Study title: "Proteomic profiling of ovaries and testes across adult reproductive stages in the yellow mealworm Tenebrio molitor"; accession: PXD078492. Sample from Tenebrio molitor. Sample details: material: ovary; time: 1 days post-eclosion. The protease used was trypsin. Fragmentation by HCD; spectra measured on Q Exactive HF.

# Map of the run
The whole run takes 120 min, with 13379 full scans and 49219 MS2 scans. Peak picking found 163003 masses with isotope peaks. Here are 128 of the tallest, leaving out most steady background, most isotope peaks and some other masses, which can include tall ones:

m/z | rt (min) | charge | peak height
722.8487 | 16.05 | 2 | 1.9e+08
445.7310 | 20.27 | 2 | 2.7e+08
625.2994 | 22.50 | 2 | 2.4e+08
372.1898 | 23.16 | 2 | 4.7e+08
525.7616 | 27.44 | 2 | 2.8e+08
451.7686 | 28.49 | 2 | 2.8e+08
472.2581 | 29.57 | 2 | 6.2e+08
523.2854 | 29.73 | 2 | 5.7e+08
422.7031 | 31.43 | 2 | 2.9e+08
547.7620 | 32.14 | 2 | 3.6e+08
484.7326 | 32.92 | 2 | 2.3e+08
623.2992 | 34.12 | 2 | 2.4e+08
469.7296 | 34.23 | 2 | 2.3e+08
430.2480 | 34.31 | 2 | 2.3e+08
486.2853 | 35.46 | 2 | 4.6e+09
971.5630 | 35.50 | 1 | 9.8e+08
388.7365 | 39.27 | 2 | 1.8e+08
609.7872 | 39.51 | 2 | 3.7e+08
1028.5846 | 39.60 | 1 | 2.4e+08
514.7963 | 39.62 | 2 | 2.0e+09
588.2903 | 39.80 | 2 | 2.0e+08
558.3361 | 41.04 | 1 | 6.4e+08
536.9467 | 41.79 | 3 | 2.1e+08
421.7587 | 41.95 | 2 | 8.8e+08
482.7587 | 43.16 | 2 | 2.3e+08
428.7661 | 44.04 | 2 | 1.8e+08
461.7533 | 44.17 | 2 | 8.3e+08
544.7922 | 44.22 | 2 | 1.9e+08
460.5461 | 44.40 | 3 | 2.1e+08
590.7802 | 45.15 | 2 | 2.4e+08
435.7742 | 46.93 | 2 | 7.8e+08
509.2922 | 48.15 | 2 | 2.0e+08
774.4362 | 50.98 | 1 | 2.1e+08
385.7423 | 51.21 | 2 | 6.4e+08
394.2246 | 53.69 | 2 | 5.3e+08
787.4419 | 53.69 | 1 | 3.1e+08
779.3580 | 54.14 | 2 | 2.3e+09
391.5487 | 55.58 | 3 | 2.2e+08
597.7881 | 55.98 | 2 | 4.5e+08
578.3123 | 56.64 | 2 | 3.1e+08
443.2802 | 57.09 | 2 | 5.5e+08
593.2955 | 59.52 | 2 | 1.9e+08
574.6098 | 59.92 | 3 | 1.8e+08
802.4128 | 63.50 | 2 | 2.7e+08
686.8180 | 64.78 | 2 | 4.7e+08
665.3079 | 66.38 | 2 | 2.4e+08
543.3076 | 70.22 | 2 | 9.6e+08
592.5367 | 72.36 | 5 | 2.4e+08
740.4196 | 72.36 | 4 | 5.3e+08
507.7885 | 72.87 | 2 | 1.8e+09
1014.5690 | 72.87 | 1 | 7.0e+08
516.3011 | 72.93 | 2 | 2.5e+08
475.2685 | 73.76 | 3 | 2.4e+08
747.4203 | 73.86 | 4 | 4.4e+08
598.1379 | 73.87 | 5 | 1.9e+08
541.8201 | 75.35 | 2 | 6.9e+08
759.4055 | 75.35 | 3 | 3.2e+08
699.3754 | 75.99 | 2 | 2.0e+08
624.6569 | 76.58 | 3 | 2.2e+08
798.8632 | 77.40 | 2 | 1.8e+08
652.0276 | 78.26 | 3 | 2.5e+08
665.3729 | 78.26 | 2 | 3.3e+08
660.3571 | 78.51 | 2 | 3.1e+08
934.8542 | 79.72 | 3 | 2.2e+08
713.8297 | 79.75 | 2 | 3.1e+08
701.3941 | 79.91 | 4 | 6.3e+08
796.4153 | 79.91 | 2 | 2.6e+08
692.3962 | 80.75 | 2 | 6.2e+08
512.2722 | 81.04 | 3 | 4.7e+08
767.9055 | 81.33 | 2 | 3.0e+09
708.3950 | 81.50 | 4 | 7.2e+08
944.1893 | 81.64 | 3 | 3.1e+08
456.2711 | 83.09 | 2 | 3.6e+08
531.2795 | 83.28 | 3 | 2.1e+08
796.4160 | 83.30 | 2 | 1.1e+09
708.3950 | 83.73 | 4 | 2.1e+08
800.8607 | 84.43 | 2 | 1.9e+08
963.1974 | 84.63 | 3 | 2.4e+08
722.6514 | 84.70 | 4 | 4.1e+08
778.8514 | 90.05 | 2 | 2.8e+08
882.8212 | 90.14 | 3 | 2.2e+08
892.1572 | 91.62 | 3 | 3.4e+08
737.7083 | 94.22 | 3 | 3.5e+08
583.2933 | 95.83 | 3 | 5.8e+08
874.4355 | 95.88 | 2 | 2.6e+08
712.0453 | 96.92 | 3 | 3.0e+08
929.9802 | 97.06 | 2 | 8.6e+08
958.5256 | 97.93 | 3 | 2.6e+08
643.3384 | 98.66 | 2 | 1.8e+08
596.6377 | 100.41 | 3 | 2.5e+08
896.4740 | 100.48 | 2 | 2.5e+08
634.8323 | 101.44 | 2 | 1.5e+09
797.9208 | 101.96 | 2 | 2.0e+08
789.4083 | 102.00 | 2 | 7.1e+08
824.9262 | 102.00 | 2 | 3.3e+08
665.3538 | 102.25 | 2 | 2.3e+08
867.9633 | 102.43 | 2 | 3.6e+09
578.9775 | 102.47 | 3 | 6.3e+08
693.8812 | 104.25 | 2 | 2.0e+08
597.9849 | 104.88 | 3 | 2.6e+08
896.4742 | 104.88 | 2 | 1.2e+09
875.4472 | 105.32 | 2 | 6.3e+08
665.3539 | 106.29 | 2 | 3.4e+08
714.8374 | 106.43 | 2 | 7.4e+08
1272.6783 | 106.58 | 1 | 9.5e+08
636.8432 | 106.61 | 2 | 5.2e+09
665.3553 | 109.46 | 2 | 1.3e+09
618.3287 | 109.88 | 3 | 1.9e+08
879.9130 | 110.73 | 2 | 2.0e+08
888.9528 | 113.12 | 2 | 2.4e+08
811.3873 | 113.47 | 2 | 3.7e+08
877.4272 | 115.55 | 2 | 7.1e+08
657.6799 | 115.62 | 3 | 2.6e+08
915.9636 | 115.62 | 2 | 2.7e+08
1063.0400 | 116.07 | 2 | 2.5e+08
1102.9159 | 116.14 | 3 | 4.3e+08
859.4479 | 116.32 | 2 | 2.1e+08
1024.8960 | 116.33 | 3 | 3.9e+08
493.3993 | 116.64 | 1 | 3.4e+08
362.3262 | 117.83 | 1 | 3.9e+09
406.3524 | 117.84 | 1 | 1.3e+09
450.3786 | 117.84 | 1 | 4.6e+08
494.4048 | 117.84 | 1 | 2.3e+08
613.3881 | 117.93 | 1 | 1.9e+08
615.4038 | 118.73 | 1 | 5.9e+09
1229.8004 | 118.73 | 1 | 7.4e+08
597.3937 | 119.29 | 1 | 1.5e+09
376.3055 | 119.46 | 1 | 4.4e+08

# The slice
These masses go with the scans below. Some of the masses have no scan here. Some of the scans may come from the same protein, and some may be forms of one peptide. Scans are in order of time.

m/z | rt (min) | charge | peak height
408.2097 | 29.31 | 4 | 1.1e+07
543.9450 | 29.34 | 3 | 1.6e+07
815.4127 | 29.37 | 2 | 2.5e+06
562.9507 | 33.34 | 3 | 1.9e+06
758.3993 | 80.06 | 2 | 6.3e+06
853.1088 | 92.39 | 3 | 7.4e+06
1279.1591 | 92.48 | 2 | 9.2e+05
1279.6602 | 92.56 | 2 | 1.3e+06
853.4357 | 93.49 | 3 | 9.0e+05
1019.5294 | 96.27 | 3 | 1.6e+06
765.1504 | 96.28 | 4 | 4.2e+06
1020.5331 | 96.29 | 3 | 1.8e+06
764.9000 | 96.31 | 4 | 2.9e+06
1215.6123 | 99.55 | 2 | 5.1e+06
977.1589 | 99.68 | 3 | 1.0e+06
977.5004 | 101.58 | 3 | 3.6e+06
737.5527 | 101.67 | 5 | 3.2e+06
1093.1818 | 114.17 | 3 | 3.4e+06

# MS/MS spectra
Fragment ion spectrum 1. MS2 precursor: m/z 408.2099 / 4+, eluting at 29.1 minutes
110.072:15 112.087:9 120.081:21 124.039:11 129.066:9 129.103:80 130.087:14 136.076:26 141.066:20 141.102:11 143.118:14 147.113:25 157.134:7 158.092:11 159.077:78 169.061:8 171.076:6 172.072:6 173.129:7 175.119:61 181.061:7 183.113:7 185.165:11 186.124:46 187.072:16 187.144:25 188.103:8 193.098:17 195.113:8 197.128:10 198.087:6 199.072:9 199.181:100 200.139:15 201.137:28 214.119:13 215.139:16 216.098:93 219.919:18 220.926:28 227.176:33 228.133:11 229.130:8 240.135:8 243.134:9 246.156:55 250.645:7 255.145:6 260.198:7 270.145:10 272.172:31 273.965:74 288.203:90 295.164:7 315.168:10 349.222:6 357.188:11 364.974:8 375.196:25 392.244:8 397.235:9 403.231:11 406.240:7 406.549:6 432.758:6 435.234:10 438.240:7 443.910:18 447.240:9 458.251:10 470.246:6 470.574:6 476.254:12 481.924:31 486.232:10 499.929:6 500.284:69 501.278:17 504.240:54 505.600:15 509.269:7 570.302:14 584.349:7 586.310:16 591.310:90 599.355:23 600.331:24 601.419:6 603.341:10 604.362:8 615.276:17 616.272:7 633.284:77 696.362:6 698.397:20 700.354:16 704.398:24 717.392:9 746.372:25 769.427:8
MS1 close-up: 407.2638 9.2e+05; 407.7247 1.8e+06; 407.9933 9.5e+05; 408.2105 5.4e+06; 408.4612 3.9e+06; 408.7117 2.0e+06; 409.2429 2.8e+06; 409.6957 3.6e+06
Peptide: DANLRGEKLEEEAR (almost certain, 99%)
Fragment matches: 112.09 R-NH3 immonium, 158.09 y1-NH3, 159.08 a2, 169.06 b2-H2O, 175.12 y1, 187.07 b2, 188.10 y3^2, 229.13 y2-NH3, 246.16 y2, 315.17 internal-GEK, 357.19 y3-H2O, 375.20 y3, 443.91 y11^3, 481.92 y12^3, 486.23 y4-H2O, 504.24 y4, 505.60 y13^3, 570.30 b5, 615.28 y5-H2O, 633.28 y5, 746.37 y6

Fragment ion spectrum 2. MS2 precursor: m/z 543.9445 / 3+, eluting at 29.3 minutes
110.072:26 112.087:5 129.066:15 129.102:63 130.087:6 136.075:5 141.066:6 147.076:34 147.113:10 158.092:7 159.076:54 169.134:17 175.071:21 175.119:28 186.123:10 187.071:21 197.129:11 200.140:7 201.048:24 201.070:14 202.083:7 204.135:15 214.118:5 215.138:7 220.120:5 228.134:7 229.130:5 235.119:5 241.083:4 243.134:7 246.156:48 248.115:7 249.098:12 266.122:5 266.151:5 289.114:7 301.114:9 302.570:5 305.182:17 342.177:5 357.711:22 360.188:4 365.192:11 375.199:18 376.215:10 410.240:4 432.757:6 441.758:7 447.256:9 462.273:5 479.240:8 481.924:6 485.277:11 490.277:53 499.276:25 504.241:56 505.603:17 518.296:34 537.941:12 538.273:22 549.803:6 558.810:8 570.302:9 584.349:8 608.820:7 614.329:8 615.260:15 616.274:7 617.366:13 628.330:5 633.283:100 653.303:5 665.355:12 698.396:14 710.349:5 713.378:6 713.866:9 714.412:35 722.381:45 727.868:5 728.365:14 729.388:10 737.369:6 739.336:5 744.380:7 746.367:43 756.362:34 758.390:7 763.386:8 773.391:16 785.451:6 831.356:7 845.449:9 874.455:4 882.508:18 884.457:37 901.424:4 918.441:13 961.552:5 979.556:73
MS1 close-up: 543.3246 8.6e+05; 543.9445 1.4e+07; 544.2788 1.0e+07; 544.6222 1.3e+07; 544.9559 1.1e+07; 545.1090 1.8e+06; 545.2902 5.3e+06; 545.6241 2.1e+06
The same neutral mass as scan 1, in a different charge state and at about the same time. Shared peaks include scan 1's y1, y2, y3, y4, y5, y6, y12^3 and y13^3.
Peptide: DANLRGEKLEEEAR (almost certain, 99%)
Fragment matches: 112.09 R-NH3 immonium, 158.09 y1-NH3, 159.08 a2, 175.12 y1, 187.07 b2, 200.14 internal-NL-CO, 215.14 internal-LE-CO, 228.13 internal-NL, 229.13 y2-NH3, 243.13 internal-LE, 246.16 y2, 301.11 b3, 375.20 y3, 481.92 y12^3, 499.28 b9^2, 504.24 y4, 505.60 y13^3, 537.94 prec-H2O^3, 538.27 prec-NH3^3, 570.30 b5, 608.82 y10^2, 633.28 y5, 665.36 y11^2, 713.38 y12-H2O^2, 713.87 y12-NH3^2, 722.38 y12^2, 728.37 b13^2, 739.34 b7-NH3, 746.37 y6, 756.36 b7, 874.46 y7, 884.46 b8

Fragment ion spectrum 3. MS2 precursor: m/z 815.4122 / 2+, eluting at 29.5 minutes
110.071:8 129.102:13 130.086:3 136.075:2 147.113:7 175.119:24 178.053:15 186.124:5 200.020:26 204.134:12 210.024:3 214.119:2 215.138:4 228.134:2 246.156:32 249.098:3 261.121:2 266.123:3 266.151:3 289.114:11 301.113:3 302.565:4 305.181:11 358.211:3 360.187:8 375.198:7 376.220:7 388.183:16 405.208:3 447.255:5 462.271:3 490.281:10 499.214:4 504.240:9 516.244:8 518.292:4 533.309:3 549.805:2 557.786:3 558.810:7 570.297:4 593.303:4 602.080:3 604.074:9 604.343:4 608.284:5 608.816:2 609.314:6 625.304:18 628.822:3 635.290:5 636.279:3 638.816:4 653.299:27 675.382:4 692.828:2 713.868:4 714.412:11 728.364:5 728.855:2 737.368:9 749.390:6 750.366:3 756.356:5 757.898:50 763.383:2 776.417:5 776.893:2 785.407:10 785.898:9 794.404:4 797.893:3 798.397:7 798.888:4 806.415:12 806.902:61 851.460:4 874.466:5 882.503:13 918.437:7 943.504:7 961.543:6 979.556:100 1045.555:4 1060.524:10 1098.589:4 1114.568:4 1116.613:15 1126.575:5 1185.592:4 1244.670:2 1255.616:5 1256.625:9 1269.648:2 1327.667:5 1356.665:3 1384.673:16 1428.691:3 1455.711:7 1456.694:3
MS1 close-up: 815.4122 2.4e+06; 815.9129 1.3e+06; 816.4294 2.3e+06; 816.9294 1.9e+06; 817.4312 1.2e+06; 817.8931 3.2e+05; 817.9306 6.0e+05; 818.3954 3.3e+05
Same neutral mass as scan 1, in a different charge state and at about the same time. Shared peaks include that scan's b5, y1, y2, y3 and y4.
Peptide: DANLRGEKLEEEAR (almost certain, 99%)
Fragment matches: 175.12 y1, 246.16 y2, 301.11 b3, 375.20 y3, 504.24 y4, 570.30 b5, 608.82 y10^2, 609.31 b6-H2O, 692.83 b12^2, 713.87 y12-NH3^2, 728.36 b13^2, 749.39 y13-NH3^2, 756.36 b7, 757.90 y13^2, 806.42 prec-H2O^2, 806.90 prec-NH3^2, 874.47 y7, 1060.52 y9, 1098.59 a10, 1126.58 b10, 1255.62 b11, 1356.67 a12, 1384.67 b12, 1455.71 b13

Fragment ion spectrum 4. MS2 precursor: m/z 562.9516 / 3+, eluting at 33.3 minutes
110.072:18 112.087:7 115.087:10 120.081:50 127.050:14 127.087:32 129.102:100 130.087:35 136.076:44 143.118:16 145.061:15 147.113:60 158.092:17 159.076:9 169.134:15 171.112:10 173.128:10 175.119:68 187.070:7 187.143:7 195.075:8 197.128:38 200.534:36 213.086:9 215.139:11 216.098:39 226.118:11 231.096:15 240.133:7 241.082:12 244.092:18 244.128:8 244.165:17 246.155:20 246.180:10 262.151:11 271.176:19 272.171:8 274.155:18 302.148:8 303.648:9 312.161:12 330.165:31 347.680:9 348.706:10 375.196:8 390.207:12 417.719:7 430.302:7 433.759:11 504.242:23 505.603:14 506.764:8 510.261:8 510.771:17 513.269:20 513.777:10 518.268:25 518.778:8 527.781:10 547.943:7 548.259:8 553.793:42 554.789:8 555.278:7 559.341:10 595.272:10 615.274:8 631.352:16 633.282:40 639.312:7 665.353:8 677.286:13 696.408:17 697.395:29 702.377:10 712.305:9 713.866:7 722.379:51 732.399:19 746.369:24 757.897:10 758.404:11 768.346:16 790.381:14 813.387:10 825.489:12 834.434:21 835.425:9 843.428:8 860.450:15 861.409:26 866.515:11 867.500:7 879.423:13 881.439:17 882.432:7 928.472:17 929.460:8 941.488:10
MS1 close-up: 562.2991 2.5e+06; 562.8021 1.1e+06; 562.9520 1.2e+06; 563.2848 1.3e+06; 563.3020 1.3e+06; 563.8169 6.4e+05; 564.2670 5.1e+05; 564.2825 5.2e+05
Relative to scan 2, the neutral mass is about 57.02 Da heavier. Recurring here: scan 2's y2, y3, y4, y5, y6, y11^2, y12^2 and y13^3. Shifted by that mass, divided by the ion's charge: scan 2's b2 to 244.09, b7 to 813.39, b8 to 941.49, b9^2 to 527.78.
Peptide: (cam)-DANLRGEKLEEEAR (more likely than not, 65%) or D(cam)ANLRGEKLEEEAR (less likely, 25%)
The site of the modification is ambiguous.
Fragment matches (best match): 112.09 R-NH3 immonium, 145.06 a1, 158.09 y1-NH3, 175.12 y1, 216.10 a2, 244.09 b2, 246.16 y2, 375.20 y3, 504.24 y4, 505.60 y13^3, 518.78 b9-H2O^2, 527.78 b9^2, 615.27 y5-H2O, 633.28 y5, 665.35 y11^2, 713.87 y12-NH3^2, 722.38 y12^2, 746.37 y6, 757.90 y13^2, 758.40 y13^2+i, 813.39 b7, 941.49 b8

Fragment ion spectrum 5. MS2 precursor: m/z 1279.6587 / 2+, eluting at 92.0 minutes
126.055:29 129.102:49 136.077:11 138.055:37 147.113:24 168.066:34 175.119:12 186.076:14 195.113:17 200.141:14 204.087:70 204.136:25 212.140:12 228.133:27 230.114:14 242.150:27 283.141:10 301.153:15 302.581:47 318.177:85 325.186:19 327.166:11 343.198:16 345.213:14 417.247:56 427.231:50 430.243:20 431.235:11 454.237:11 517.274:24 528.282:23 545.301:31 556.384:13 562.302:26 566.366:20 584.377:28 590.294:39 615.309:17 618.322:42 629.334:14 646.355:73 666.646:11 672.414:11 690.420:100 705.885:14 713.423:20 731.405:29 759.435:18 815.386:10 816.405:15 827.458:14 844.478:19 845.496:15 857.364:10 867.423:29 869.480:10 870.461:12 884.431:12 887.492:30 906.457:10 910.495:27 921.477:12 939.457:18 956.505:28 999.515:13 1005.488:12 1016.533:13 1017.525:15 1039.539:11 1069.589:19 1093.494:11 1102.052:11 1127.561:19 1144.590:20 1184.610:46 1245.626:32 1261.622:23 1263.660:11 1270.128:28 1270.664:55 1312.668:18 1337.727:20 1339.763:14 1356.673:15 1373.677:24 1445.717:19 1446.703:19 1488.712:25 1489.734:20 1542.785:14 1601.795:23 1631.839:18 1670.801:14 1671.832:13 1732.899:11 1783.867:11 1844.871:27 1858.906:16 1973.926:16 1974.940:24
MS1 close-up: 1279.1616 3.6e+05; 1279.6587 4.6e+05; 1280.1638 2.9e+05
Peptide: KIQTIENELDQTQEQLTQVNGK as its M+1 isotope (almost certain, 99%)
Fragment matches: 129.10 y1-H2O, 147.11 y1, 204.14 y2, 228.13 internal-QV, 230.11 internal-QT, 242.15 internal-IQ, 301.15 y3-NH3, 318.18 y3, 325.19 internal-IQT-H2O, 343.20 internal-IQT, 417.25 y4, 528.28 y5-NH3, 545.30 y5, 566.37 b5-H2O, 584.38 b5, 629.33 y6-NH3, 646.36 y6, 713.42 b6, 759.44 y7, 827.46 b7, 869.48 y8-H2O, 870.46 y8-NH3, 887.49 y8, 956.51 b8, 999.52 y9-NH3, 1016.53 y9, 1069.59 b9, 1127.56 y10-NH3, 1144.59 y10, 1184.61 b10, 1245.63 y11, 1270.13 prec-H2O^2, 1270.66 prec-NH3^2, 1312.67 b11, 1356.67 y12-NH3, 1373.68 y12, 1488.71 y13, 1601.80 y14, 1670.80 b14, 1844.87 y16, 1973.93 y17, 1974.94 y17+i

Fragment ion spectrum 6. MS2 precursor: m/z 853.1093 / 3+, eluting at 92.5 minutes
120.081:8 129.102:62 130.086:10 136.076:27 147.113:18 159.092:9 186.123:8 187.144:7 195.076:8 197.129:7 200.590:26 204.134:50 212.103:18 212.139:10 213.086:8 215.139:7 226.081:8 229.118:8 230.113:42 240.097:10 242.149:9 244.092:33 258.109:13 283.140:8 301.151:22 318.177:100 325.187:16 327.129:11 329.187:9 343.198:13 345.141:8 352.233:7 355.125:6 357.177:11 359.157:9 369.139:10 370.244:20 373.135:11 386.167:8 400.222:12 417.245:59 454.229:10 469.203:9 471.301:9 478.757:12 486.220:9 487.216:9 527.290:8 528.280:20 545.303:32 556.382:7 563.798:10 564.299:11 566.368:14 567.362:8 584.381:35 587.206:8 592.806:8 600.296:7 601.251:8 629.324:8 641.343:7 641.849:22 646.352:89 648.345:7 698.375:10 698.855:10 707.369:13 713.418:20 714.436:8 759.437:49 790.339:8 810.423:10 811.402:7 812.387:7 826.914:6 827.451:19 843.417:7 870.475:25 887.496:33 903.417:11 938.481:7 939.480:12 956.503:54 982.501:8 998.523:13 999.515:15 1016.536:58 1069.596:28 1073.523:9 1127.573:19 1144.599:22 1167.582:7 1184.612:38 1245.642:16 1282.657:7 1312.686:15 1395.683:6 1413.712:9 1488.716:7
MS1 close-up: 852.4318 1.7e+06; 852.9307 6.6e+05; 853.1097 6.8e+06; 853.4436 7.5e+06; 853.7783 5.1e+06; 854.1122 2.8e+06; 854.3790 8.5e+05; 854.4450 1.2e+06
Peptide: KIQTIENELDQTQEQLTQVNGK (almost certain, 99%)
Fragment matches: 129.10 y1-H2O, 130.09 y1-NH3, 147.11 y1, 186.12 y2-H2O, 187.14 internal-TI-CO, 197.13 internal-TI-H2O, 204.13 y2, 212.10 internal-QT-H2O, 215.14 internal-TI, 226.08 internal-EN-H2O, 229.12 internal-LD, 230.11 internal-QT, 240.10 internal-QE-H2O, 242.15 internal-IQ, 244.09 internal-EN, 258.11 internal-QE, 301.15 y3-NH3, 318.18 y3, 325.19 internal-IQT-H2O, 327.13 internal-DQT-H2O, 343.20 internal-IQT, 345.14 internal-DQT, 352.23 b3-H2O, 355.13 internal-ENE-H2O, 357.18 internal-IEN, 359.16 internal-TQE, 370.24 b3, 373.14 internal-ENE, 386.17 internal-QEQ, 400.22 y4-NH3, 417.25 y4, 478.76 b8^2, 486.22 internal-IENE, 487.22 internal-QTQE, 528.28 y5-NH3, 545.30 y5, 556.38 a5, 563.80 y10-H2O^2, 564.30 y10-H2O^2+i, 566.37 b5-H2O, 584.38 b5, 592.81 b10^2, 629.32 y6-NH3, 646.35 y6, 698.86 b12-NH3^2, 707.37 b12^2, 713.42 b6, 759.44 y7, 826.91 b14-H2O^2, 827.45 b7, 870.48 y8-NH3, 887.50 y8, 938.48 b8-H2O, 939.48 b8-NH3, 956.50 b8, 998.52 y9-H2O, 999.52 y9-NH3, 1016.54 y9, 1069.60 b9, 1127.57 y10-NH3, 1144.60 y10, 1167.58 b10-NH3, 1184.61 b10, 1245.64 y11, 1312.69 b11, 1413.71 b12, 1488.72 y13

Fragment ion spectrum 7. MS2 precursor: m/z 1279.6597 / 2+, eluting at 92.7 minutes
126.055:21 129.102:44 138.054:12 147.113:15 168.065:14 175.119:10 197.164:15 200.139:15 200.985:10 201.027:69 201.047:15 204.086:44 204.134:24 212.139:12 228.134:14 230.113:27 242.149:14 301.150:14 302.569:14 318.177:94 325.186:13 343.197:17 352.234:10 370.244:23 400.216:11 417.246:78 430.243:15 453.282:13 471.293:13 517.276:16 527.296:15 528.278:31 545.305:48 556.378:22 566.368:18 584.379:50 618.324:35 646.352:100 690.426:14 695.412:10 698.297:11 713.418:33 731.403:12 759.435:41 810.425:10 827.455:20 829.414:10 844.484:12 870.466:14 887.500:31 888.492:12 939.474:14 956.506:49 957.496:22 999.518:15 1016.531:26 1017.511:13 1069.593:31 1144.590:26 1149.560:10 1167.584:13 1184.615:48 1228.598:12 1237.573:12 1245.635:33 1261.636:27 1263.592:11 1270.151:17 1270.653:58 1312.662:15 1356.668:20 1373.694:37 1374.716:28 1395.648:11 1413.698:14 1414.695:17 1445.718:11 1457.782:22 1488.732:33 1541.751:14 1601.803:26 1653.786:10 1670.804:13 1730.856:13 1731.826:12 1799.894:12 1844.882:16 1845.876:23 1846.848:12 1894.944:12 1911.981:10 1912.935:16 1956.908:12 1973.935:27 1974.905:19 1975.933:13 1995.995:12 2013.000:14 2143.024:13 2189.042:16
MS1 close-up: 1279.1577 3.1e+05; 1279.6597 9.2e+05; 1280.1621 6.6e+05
Peptide: KIQTIENELDQTQEQLTQVNGK as its M+1 isotope (almost certain, 99%)
Fragment matches: 129.10 y1-H2O, 147.11 y1, 200.14 internal-QV-CO, 204.13 y2, 228.13 internal-QV, 230.11 internal-QT, 242.15 internal-IQ, 301.15 y3-NH3, 318.18 y3, 325.19 internal-IQT-H2O, 343.20 internal-IQT, 352.23 b3-H2O, 370.24 b3, 400.22 y4-NH3, 417.25 y4, 453.28 b4-H2O, 471.29 b4, 528.28 y5-NH3, 545.31 y5, 556.38 a5, 566.37 b5-H2O, 584.38 b5, 646.35 y6, 695.41 b6-H2O, 713.42 b6, 759.44 y7, 810.43 b7-NH3, 827.46 b7, 870.47 y8-NH3, 887.50 y8, 939.47 b8-NH3, 956.51 b8, 999.52 y9-NH3, 1016.53 y9, 1069.59 b9, 1144.59 y10, 1149.56 y20-H2O^2, 1167.58 b10-NH3, 1184.62 b10, 1228.60 y11-NH3, 1245.64 y11, 1270.15 prec-H2O^2, 1270.65 prec-NH3^2, 1312.66 b11, 1356.67 y12-NH3, 1373.69 y12, 1413.70 b12, 1414.70 b12+i, 1488.73 y13, 1541.75 b13, 1601.80 y14, 1653.79 b14-NH3, 1670.80 b14, 1730.86 y15, 1844.88 y16, 1845.88 y16+i, 1894.94 b16-NH3, 1911.98 b16, 1956.91 y17-NH3, 1973.94 y17, 1996.00 b17-NH3, 2013.00 b17

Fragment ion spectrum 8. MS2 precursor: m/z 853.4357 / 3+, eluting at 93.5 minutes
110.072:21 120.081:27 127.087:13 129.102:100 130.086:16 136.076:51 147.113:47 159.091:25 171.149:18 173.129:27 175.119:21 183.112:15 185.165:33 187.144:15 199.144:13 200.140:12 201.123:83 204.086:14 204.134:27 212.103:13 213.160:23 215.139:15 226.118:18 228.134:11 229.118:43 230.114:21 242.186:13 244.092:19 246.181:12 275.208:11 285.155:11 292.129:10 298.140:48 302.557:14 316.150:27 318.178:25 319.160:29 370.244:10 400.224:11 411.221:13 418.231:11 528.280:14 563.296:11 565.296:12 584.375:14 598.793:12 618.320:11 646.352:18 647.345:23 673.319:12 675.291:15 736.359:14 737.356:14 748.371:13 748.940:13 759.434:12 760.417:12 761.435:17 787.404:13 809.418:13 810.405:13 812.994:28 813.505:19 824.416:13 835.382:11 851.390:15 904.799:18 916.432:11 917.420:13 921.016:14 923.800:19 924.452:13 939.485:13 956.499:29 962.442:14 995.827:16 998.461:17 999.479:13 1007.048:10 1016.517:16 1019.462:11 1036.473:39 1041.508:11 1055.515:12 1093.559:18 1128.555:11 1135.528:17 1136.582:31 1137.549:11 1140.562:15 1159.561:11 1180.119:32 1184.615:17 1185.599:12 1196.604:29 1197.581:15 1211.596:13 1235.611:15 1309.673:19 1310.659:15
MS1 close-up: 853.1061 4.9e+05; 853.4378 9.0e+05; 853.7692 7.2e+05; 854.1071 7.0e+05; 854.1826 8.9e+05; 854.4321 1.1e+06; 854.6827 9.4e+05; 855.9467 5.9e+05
Against scan 6, the neutral mass is about 0.98 Da heavier. Recurring here: scan 6's b3, b5, b8, b10, y1 and y2. Moved by the same mass: scan 6's y3 to 319.16, y4 to 418.23, y7 to 760.42.
Peptide: KIQTIENELDQTQEQLTQVN(deam)GK (more likely than not, 80%) or other (less likely, 20%)
Fragment matches: 129.10 y1-H2O, 130.09 y1-NH3, 147.11 y1, 204.13 y2, 242.19 b2, 319.16 y3, 370.24 b3, 418.23 y4, 584.38 b5, 736.36 y13-H2O^2, 760.42 y7, 939.49 b8-NH3, 956.50 b8, 1128.56 y10-NH3, 1184.62 b10, 1197.58 b21-H2O^2

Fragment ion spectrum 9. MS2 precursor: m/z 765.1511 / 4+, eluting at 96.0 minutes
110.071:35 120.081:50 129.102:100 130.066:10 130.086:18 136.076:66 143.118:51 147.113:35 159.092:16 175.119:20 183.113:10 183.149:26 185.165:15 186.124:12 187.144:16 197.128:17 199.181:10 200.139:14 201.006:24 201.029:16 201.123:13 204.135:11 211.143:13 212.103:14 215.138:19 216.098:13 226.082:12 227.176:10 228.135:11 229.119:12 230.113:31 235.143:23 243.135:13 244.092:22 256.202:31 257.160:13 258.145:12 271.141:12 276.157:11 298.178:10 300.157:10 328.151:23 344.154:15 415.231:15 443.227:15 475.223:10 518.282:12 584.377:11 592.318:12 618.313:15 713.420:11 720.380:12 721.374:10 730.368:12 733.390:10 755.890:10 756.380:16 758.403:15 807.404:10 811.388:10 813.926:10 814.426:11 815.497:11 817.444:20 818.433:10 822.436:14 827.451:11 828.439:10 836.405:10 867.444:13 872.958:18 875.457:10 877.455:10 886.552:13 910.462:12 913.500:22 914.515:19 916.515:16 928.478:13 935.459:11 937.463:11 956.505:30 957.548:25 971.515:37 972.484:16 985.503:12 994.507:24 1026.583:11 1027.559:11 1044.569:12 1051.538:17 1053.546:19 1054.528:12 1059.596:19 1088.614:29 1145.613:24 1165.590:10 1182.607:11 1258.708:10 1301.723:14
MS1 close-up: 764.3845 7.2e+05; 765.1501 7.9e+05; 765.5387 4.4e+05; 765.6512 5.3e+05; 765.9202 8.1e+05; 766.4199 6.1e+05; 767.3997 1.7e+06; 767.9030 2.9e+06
Peptide: KIQTIENELDQTQEQLTQVNGKLEEK as its M+1 isotope (almost certain, 98%)
Fragment matches: 129.10 y1-H2O, 130.07 y2-NH3^2, 130.09 y1-NH3, 147.11 y1, 258.15 y2-H2O, 271.14 internal-VNG, 276.16 y2, 443.23 internal-TQVN, 518.28 y4, 584.38 b5, 713.42 b6, 758.40 y13^2, 813.93 y14-NH3^2, 814.43 y14-NH3^2+i, 817.44 y7, 822.44 y14^2, 827.45 b7, 872.96 y15^2, 916.52 y8, 928.48 y16-NH3^2, 956.51 b8, 985.50 y17-H2O^2, 994.51 y17^2, 1044.57 y9, 1145.61 y10, 1258.71 y11

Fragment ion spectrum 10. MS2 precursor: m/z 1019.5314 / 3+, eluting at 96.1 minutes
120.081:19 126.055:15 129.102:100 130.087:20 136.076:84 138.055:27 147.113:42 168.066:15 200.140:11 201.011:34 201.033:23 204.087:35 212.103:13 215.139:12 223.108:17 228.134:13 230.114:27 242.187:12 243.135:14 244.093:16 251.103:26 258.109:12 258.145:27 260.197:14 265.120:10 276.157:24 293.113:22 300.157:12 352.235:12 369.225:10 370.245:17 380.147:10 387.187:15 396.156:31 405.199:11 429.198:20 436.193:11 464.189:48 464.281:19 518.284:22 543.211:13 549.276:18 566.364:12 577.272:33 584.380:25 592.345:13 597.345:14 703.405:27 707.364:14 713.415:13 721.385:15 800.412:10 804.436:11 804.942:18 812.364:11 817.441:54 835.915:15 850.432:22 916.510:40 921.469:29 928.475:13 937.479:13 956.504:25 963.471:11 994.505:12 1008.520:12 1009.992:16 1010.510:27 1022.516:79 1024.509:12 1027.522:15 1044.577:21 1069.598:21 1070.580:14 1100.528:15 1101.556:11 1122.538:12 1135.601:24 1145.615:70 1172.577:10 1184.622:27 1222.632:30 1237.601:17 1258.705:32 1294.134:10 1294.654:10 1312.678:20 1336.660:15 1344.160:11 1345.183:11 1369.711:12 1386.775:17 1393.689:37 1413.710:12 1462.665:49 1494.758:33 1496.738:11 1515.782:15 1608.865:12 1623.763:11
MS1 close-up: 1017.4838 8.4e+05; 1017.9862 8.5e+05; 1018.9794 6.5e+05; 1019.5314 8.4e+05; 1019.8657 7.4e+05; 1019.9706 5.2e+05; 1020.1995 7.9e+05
Relative to scan 6, the neutral mass is about 499.27 Da heavier. The peaks in common include that scan's b6, b8, b9, b10, b11, b12, b12^2 and y1. Shifted by that mass: that scan's y2 to 703.41 (y6 here), y3 to 817.44 (y7 here), y4 to 916.51 (y8 here), y5 to 1044.58 (y9 here), y6 to 1145.62 (y10 here).
Peptide: KIQTIENELDQTQEQLTQVNGKLEEK (almost certain, 99%)
Fragment matches: 129.10 y1-H2O, 130.09 y1-NH3, 147.11 y1, 242.19 b2, 258.15 y2-H2O, 276.16 y2, 352.24 b3-H2O, 370.25 b3, 387.19 y3-H2O, 405.20 y3, 518.28 y4, 566.36 b5-H2O, 584.38 b5, 703.41 y6, 707.36 b12^2, 713.42 b6, 800.41 y7-NH3, 817.44 y7, 835.92 b14^2, 916.51 y8, 928.48 y16-NH3^2, 956.50 b8, 994.51 y17^2, 1027.52 y9-NH3, 1044.58 y9, 1069.60 b9, 1145.62 y10, 1172.58 y20^2, 1184.62 b10, 1258.71 y11, 1294.65 b11-H2O, 1312.68 b11, 1344.16 y23^2, 1369.71 y12-NH3, 1386.78 y12, 1413.71 b12, 1515.78 y13

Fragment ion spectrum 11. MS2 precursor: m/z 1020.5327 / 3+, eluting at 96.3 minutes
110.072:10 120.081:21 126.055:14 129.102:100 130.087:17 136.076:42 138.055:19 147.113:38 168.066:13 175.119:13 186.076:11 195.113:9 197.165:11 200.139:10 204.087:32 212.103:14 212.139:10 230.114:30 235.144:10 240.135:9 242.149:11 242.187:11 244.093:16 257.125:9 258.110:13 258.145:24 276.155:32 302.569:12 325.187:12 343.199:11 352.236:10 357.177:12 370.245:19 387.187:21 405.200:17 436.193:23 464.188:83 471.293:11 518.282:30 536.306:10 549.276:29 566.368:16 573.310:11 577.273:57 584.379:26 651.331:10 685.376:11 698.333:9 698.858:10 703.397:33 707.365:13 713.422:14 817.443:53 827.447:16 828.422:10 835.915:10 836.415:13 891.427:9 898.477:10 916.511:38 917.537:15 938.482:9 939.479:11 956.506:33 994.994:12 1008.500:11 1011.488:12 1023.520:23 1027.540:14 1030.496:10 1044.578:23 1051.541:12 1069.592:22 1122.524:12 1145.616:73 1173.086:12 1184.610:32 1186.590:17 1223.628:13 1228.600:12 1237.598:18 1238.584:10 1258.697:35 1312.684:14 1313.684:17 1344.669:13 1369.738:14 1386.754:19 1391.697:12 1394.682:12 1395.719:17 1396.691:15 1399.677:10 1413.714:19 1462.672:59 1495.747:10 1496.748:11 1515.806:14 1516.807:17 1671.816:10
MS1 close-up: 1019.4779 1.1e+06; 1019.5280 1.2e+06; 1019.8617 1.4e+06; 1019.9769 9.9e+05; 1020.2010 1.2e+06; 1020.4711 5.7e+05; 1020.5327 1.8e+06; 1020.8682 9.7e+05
Peptide: KIQTIENELDQTQ(deam)EQLTQVNGKLEEK as its M+2 isotope (highly likely, 85%) or other (less likely, 15%)
Fragment matches: 129.10 y1-H2O, 130.09 y1-NH3, 147.11 y1, 212.10 internal-QT-H2O, 230.11 internal-QT, 242.15 internal-IQ, 242.19 b2, 244.09 internal-EN, 258.11 internal-EQ, 258.15 y2-H2O, 276.16 y2, 343.20 y6-H2O^2, 352.24 b3-H2O, 357.18 internal-IEN, 370.25 b3, 387.19 y3-H2O, 405.20 y3, 471.29 b4, 518.28 y4, 566.37 b5-H2O, 573.31 y10^2, 584.38 b5, 685.38 y6-H2O, 698.86 b12-NH3^2, 703.40 y6, 707.37 b12^2, 713.42 b6, 817.44 y7, 827.45 b7, 836.42 b14^2, 891.43 b15-H2O^2, 916.51 y8, 938.48 b8-H2O, 939.48 b8-NH3, 956.51 b8, 994.99 y17^2, 1027.54 y9-NH3, 1044.58 y9, 1051.54 y18^2, 1069.59 b9, 1145.62 y10, 1173.09 y20^2, 1184.61 b10, 1228.60 y21-H2O^2, 1237.60 y21^2, 1258.70 y11, 1312.68 b11, 1313.68 b11+i, 1344.67 y23^2, 1369.74 y12-NH3, 1386.75 y12, 1391.70 b24^2, 1395.72 b12-H2O, 1396.69 b12-NH3, 1399.68 y24-H2O^2, 1413.71 b12, 1515.81 y13, 1516.81 y13+i, 1671.82 b14

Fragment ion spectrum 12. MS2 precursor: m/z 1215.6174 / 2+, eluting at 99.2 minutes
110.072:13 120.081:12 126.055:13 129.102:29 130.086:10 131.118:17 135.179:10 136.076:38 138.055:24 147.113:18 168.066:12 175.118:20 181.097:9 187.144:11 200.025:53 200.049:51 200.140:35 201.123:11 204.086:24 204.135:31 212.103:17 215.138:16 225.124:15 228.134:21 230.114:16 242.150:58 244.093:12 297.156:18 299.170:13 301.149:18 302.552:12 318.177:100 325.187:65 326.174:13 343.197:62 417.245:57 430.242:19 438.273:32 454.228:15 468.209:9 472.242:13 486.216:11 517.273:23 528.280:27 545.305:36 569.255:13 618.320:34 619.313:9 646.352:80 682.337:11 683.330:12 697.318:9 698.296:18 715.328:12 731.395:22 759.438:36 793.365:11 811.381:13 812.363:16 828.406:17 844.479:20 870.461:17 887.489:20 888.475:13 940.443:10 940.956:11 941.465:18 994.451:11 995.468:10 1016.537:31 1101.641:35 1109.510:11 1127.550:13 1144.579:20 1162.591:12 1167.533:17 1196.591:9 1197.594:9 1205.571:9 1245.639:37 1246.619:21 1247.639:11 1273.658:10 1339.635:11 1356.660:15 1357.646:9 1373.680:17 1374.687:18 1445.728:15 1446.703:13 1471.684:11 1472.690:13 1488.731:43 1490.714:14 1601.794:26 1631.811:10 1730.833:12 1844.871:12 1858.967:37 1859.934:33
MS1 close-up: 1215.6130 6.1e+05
Peptide: IQTIENELDQTQEQLTQVNGK as its M+1 isotope (almost certain, 99%)
Fragment matches: 129.10 y1-H2O, 130.09 y1-NH3, 147.11 y1, 187.14 internal-TI-CO, 200.14 internal-QV-CO, 204.14 y2, 212.10 internal-QT-H2O, 215.14 internal-TI, 225.12 b2-NH3, 228.13 internal-QV, 230.11 internal-QT, 242.15 b2, 244.09 internal-EN, 301.15 y3-NH3, 318.18 y3, 325.19 b3-H2O, 326.17 b3-NH3, 343.20 b3, 417.25 y4, 438.27 b4-H2O, 472.24 internal-QTIE, 486.22 internal-IENE, 528.28 y5-NH3, 545.31 y5, 646.35 y6, 682.34 b6-NH3, 759.44 y7, 811.38 b7-NH3, 828.41 b7, 870.46 y8-NH3, 887.49 y8, 1016.54 y9, 1127.55 y10-NH3, 1144.58 y10, 1167.53 b10-NH3, 1245.64 y11, 1356.66 y12-NH3, 1373.68 y12, 1374.69 y12+i, 1471.68 y13-NH3, 1472.69 y13-NH3+i, 1488.73 y13, 1601.79 y14, 1730.83 y15, 1844.87 y16

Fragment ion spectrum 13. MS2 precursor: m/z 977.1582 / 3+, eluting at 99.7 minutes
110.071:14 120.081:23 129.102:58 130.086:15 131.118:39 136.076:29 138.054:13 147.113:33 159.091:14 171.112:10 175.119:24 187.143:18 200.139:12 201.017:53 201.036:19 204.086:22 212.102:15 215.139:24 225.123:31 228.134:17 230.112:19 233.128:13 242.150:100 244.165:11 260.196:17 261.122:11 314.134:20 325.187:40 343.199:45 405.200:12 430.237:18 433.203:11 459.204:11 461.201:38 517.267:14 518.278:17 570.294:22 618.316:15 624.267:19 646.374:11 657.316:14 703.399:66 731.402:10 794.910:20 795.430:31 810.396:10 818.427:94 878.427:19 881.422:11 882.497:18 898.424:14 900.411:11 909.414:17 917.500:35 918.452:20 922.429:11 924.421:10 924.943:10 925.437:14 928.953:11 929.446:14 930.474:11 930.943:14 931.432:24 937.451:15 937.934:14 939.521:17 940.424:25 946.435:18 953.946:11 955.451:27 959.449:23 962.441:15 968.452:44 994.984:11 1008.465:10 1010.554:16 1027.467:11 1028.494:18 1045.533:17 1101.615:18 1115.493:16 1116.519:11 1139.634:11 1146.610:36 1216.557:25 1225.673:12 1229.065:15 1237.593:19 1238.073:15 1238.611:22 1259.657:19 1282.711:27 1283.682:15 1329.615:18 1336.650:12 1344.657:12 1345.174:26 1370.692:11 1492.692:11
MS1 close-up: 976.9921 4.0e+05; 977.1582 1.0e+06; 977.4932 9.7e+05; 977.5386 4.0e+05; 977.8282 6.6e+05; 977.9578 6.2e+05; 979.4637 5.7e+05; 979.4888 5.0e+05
Relative to scan 10, this peptide measures about 127.12 Da lighter. Recurring here: that scan's y1, y3, y4 and y6.
Peptide: IQTIENELDQTQEQLTQVN(deam)GKLEEK (almost certain, 99%)
Fragment matches: 129.10 y1-H2O, 130.09 y1-NH3, 147.11 y1, 225.12 b2-NH3, 242.15 b2, 325.19 b3-H2O, 343.20 b3, 405.20 y3, 518.28 y4, 646.37 y5, 703.40 y6, 810.40 b7-H2O, 818.43 y7, 917.50 y8, 928.95 y16-NH3^2, 929.45 y16-NH3^2+i, 994.98 y17^2, 1045.53 y9, 1146.61 y10, 1229.07 y21-NH3^2, 1237.59 y21^2, 1344.66 y23^2, 1370.69 y12-NH3

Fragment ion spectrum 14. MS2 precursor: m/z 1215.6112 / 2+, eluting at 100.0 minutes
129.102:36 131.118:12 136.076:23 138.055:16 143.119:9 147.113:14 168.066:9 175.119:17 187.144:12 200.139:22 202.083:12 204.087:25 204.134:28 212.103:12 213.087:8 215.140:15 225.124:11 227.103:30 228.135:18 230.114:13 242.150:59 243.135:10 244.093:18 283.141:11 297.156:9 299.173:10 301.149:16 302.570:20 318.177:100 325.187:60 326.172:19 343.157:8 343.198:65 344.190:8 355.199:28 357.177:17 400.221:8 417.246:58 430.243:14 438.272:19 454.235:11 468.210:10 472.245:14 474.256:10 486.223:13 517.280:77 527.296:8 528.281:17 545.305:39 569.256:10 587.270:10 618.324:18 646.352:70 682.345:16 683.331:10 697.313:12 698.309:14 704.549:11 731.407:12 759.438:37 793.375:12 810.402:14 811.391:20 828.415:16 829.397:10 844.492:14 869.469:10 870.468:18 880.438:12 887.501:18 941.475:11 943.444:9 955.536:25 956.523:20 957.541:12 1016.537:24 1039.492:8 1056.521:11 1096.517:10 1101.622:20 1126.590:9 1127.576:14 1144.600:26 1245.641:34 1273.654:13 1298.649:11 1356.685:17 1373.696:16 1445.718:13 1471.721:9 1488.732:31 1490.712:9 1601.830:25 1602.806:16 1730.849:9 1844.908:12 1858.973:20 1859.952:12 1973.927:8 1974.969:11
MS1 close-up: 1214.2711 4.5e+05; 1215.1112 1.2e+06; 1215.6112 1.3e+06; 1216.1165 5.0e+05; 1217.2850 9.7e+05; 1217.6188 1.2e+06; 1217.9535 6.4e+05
Peptide: IQTIENELDQTQEQLTQVNGK as its M+1 isotope (almost certain, 99%)
Fragment matches: 129.10 y1-H2O, 147.11 y1, 187.14 internal-TI-CO, 200.14 internal-QV-CO, 204.13 y2, 212.10 internal-QT-H2O, 215.14 internal-TI, 225.12 b2-NH3, 228.14 internal-QV, 230.11 internal-QT, 242.15 b2, 243.14 internal-IE, 244.09 internal-EN, 301.15 y3-NH3, 318.18 y3, 325.19 b3-H2O, 326.17 b3-NH3, 343.20 b3, 357.18 internal-IEN, 400.22 y4-NH3, 417.25 y4, 438.27 b4-H2O, 486.22 internal-IENE, 528.28 y5-NH3, 545.31 y5, 646.35 y6, 682.35 b6-NH3, 759.44 y7, 810.40 b7-H2O, 811.39 b7-NH3, 828.42 b7, 870.47 y8-NH3, 887.50 y8, 1016.54 y9, 1039.49 b9-NH3, 1056.52 b9, 1126.59 y10-H2O, 1127.58 y10-NH3, 1144.60 y10, 1245.64 y11, 1356.69 y12-NH3, 1373.70 y12, 1471.72 y13-NH3, 1488.73 y13, 1601.83 y14, 1730.85 y15, 1844.91 y16, 1973.93 y17

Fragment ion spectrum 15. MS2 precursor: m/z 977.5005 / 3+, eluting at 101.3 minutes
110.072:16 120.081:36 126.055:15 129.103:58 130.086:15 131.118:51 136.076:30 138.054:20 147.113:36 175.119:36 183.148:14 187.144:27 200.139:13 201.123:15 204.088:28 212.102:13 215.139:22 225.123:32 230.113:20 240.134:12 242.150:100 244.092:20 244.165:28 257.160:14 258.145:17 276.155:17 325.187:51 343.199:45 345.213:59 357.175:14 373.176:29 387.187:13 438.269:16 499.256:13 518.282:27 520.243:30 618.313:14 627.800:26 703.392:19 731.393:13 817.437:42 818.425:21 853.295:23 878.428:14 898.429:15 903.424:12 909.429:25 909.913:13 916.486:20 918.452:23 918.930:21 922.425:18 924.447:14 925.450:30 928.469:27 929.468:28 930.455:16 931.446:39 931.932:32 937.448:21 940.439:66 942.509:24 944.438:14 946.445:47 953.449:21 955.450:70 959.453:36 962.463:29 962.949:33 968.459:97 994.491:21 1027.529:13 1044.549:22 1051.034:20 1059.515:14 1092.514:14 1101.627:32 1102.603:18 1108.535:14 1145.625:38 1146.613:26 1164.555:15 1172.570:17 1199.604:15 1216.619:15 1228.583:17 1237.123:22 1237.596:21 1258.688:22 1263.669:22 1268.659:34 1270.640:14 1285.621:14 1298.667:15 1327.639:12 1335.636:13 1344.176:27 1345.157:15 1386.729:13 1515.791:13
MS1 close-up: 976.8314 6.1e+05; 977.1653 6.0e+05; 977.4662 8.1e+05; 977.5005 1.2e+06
Peptide: IQTIENELDQTQEQLTQVNGKLEEK as its M+2 isotope (almost certain, 99%)
Fragment matches: 129.10 y1-H2O, 130.09 y1-NH3, 147.11 y1, 225.12 b2-NH3, 242.15 b2, 258.15 y2-H2O, 276.16 y2, 325.19 b3-H2O, 343.20 b3, 357.18 internal-IEN, 387.19 y3-H2O, 438.27 b4-H2O, 518.28 y4, 703.39 y6, 817.44 y7, 928.47 y16-NH3^2, 994.49 y17^2, 1027.53 y9-NH3, 1044.55 y9, 1051.03 y18^2, 1145.63 y10, 1172.57 y20^2, 1228.58 y21-NH3^2, 1237.12 y21^2, 1258.69 y11, 1285.62 b11, 1335.64 y23-NH3^2, 1344.18 y23^2, 1515.79 y13

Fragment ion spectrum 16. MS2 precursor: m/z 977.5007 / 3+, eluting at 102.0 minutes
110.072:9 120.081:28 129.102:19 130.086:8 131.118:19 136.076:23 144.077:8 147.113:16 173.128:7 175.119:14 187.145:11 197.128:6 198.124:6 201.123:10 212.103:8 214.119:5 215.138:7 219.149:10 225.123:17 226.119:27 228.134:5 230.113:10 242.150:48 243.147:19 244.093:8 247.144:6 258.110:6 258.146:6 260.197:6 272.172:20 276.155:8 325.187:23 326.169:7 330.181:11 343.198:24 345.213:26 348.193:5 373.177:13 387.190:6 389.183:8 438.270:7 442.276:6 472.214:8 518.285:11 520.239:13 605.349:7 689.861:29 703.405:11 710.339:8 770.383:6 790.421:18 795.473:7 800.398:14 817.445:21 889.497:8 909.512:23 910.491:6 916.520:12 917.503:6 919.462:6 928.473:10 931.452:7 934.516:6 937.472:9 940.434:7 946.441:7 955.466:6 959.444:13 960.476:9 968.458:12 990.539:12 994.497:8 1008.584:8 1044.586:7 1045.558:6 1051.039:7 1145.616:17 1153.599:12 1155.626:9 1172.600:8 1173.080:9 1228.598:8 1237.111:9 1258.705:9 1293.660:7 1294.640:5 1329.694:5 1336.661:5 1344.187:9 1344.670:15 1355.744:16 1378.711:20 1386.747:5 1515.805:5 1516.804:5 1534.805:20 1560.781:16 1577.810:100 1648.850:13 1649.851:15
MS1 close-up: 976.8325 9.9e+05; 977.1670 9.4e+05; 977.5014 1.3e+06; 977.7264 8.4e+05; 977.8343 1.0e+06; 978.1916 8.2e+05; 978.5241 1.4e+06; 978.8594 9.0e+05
Peptide: IQTIENELDQTQEQLTQVNGKLEEK as its M+2 isotope (almost certain, 99%)
Fragment matches: 129.10 y1-H2O, 130.09 y1-NH3, 147.11 y1, 225.12 b2-NH3, 242.15 b2, 258.15 y2-H2O, 276.16 y2, 325.19 b3-H2O, 326.17 b3-NH3, 343.20 b3, 387.19 y3-H2O, 438.27 b4-H2O, 518.29 y4, 703.41 y6, 817.45 y7, 916.52 y8, 928.47 y16-NH3^2, 994.50 y17^2, 1044.59 y9, 1051.04 y18^2, 1145.62 y10, 1172.60 y20^2, 1228.60 y21-NH3^2, 1237.11 y21^2, 1258.71 y11, 1293.66 y22^2, 1344.19 y23^2, 1386.75 y12, 1515.81 y13, 1516.80 y13+i

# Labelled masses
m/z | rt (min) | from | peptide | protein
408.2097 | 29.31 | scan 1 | DANLRGEKLEEEAR | Tropomyosin (A0A8J6HQ45)
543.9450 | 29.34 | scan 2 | DANLRGEKLEEEAR | Tropomyosin (A0A8J6HQ45)
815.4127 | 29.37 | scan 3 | DANLRGEKLEEEAR | Tropomyosin (A0A8J6HQ45)
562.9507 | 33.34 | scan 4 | (cam)-DANLRGEKLEEEAR (site uncertain) | Tropomyosin (A0A8J6HQ45)
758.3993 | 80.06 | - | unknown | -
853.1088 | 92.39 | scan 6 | KIQTIENELDQTQEQLTQVNGK | Tropomyosin (A0A8J6HQ45)
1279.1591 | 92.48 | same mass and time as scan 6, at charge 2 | KIQTIENELDQTQEQLTQVNGK | Tropomyosin (A0A8J6HQ45)
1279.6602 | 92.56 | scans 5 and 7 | KIQTIENELDQTQEQLTQVNGK as its M+1 isotope | Tropomyosin (A0A8J6HQ45)
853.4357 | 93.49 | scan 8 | KIQTIENELDQTQEQLTQVN(deam)GK (uncertain) | Tropomyosin (A0A8J6HQ45), if the peptide is right
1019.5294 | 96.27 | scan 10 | KIQTIENELDQTQEQLTQVNGKLEEK | Tropomyosin (A0A8J6HQ45)
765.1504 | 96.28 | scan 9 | KIQTIENELDQTQEQLTQVNGKLEEK as its M+1 isotope | Tropomyosin (A0A8J6HQ45)
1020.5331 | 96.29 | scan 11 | KIQTIENELDQTQ(deam)EQLTQVNGKLEEK as its M+2 isotope | Tropomyosin (A0A8J6HQ45)
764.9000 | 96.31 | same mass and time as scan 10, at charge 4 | KIQTIENELDQTQEQLTQVNGKLEEK | Tropomyosin (A0A8J6HQ45)
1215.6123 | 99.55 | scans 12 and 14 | IQTIENELDQTQEQLTQVNGK as its M+1 isotope | Tropomyosin (A0A8J6HQ45)
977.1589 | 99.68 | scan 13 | IQTIENELDQTQEQLTQVN(deam)GKLEEK | Tropomyosin (A0A8J6HQ45)
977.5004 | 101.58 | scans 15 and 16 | IQTIENELDQTQEQLTQVNGKLEEK as its M+2 isotope | Tropomyosin (A0A8J6HQ45)
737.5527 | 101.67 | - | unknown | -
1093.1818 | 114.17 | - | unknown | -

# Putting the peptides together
- Scans 1, 2, 3, 4, 5, 6, 7, 9, 10, 11, 12, 13, 14, 15 and 16: 5 peptides of Tropomyosin (GEV33_004513, A0A8J6HQ45). These scans cover residues 31-44 and 49-74 of its 719 residues. Scan 8 may belong here too.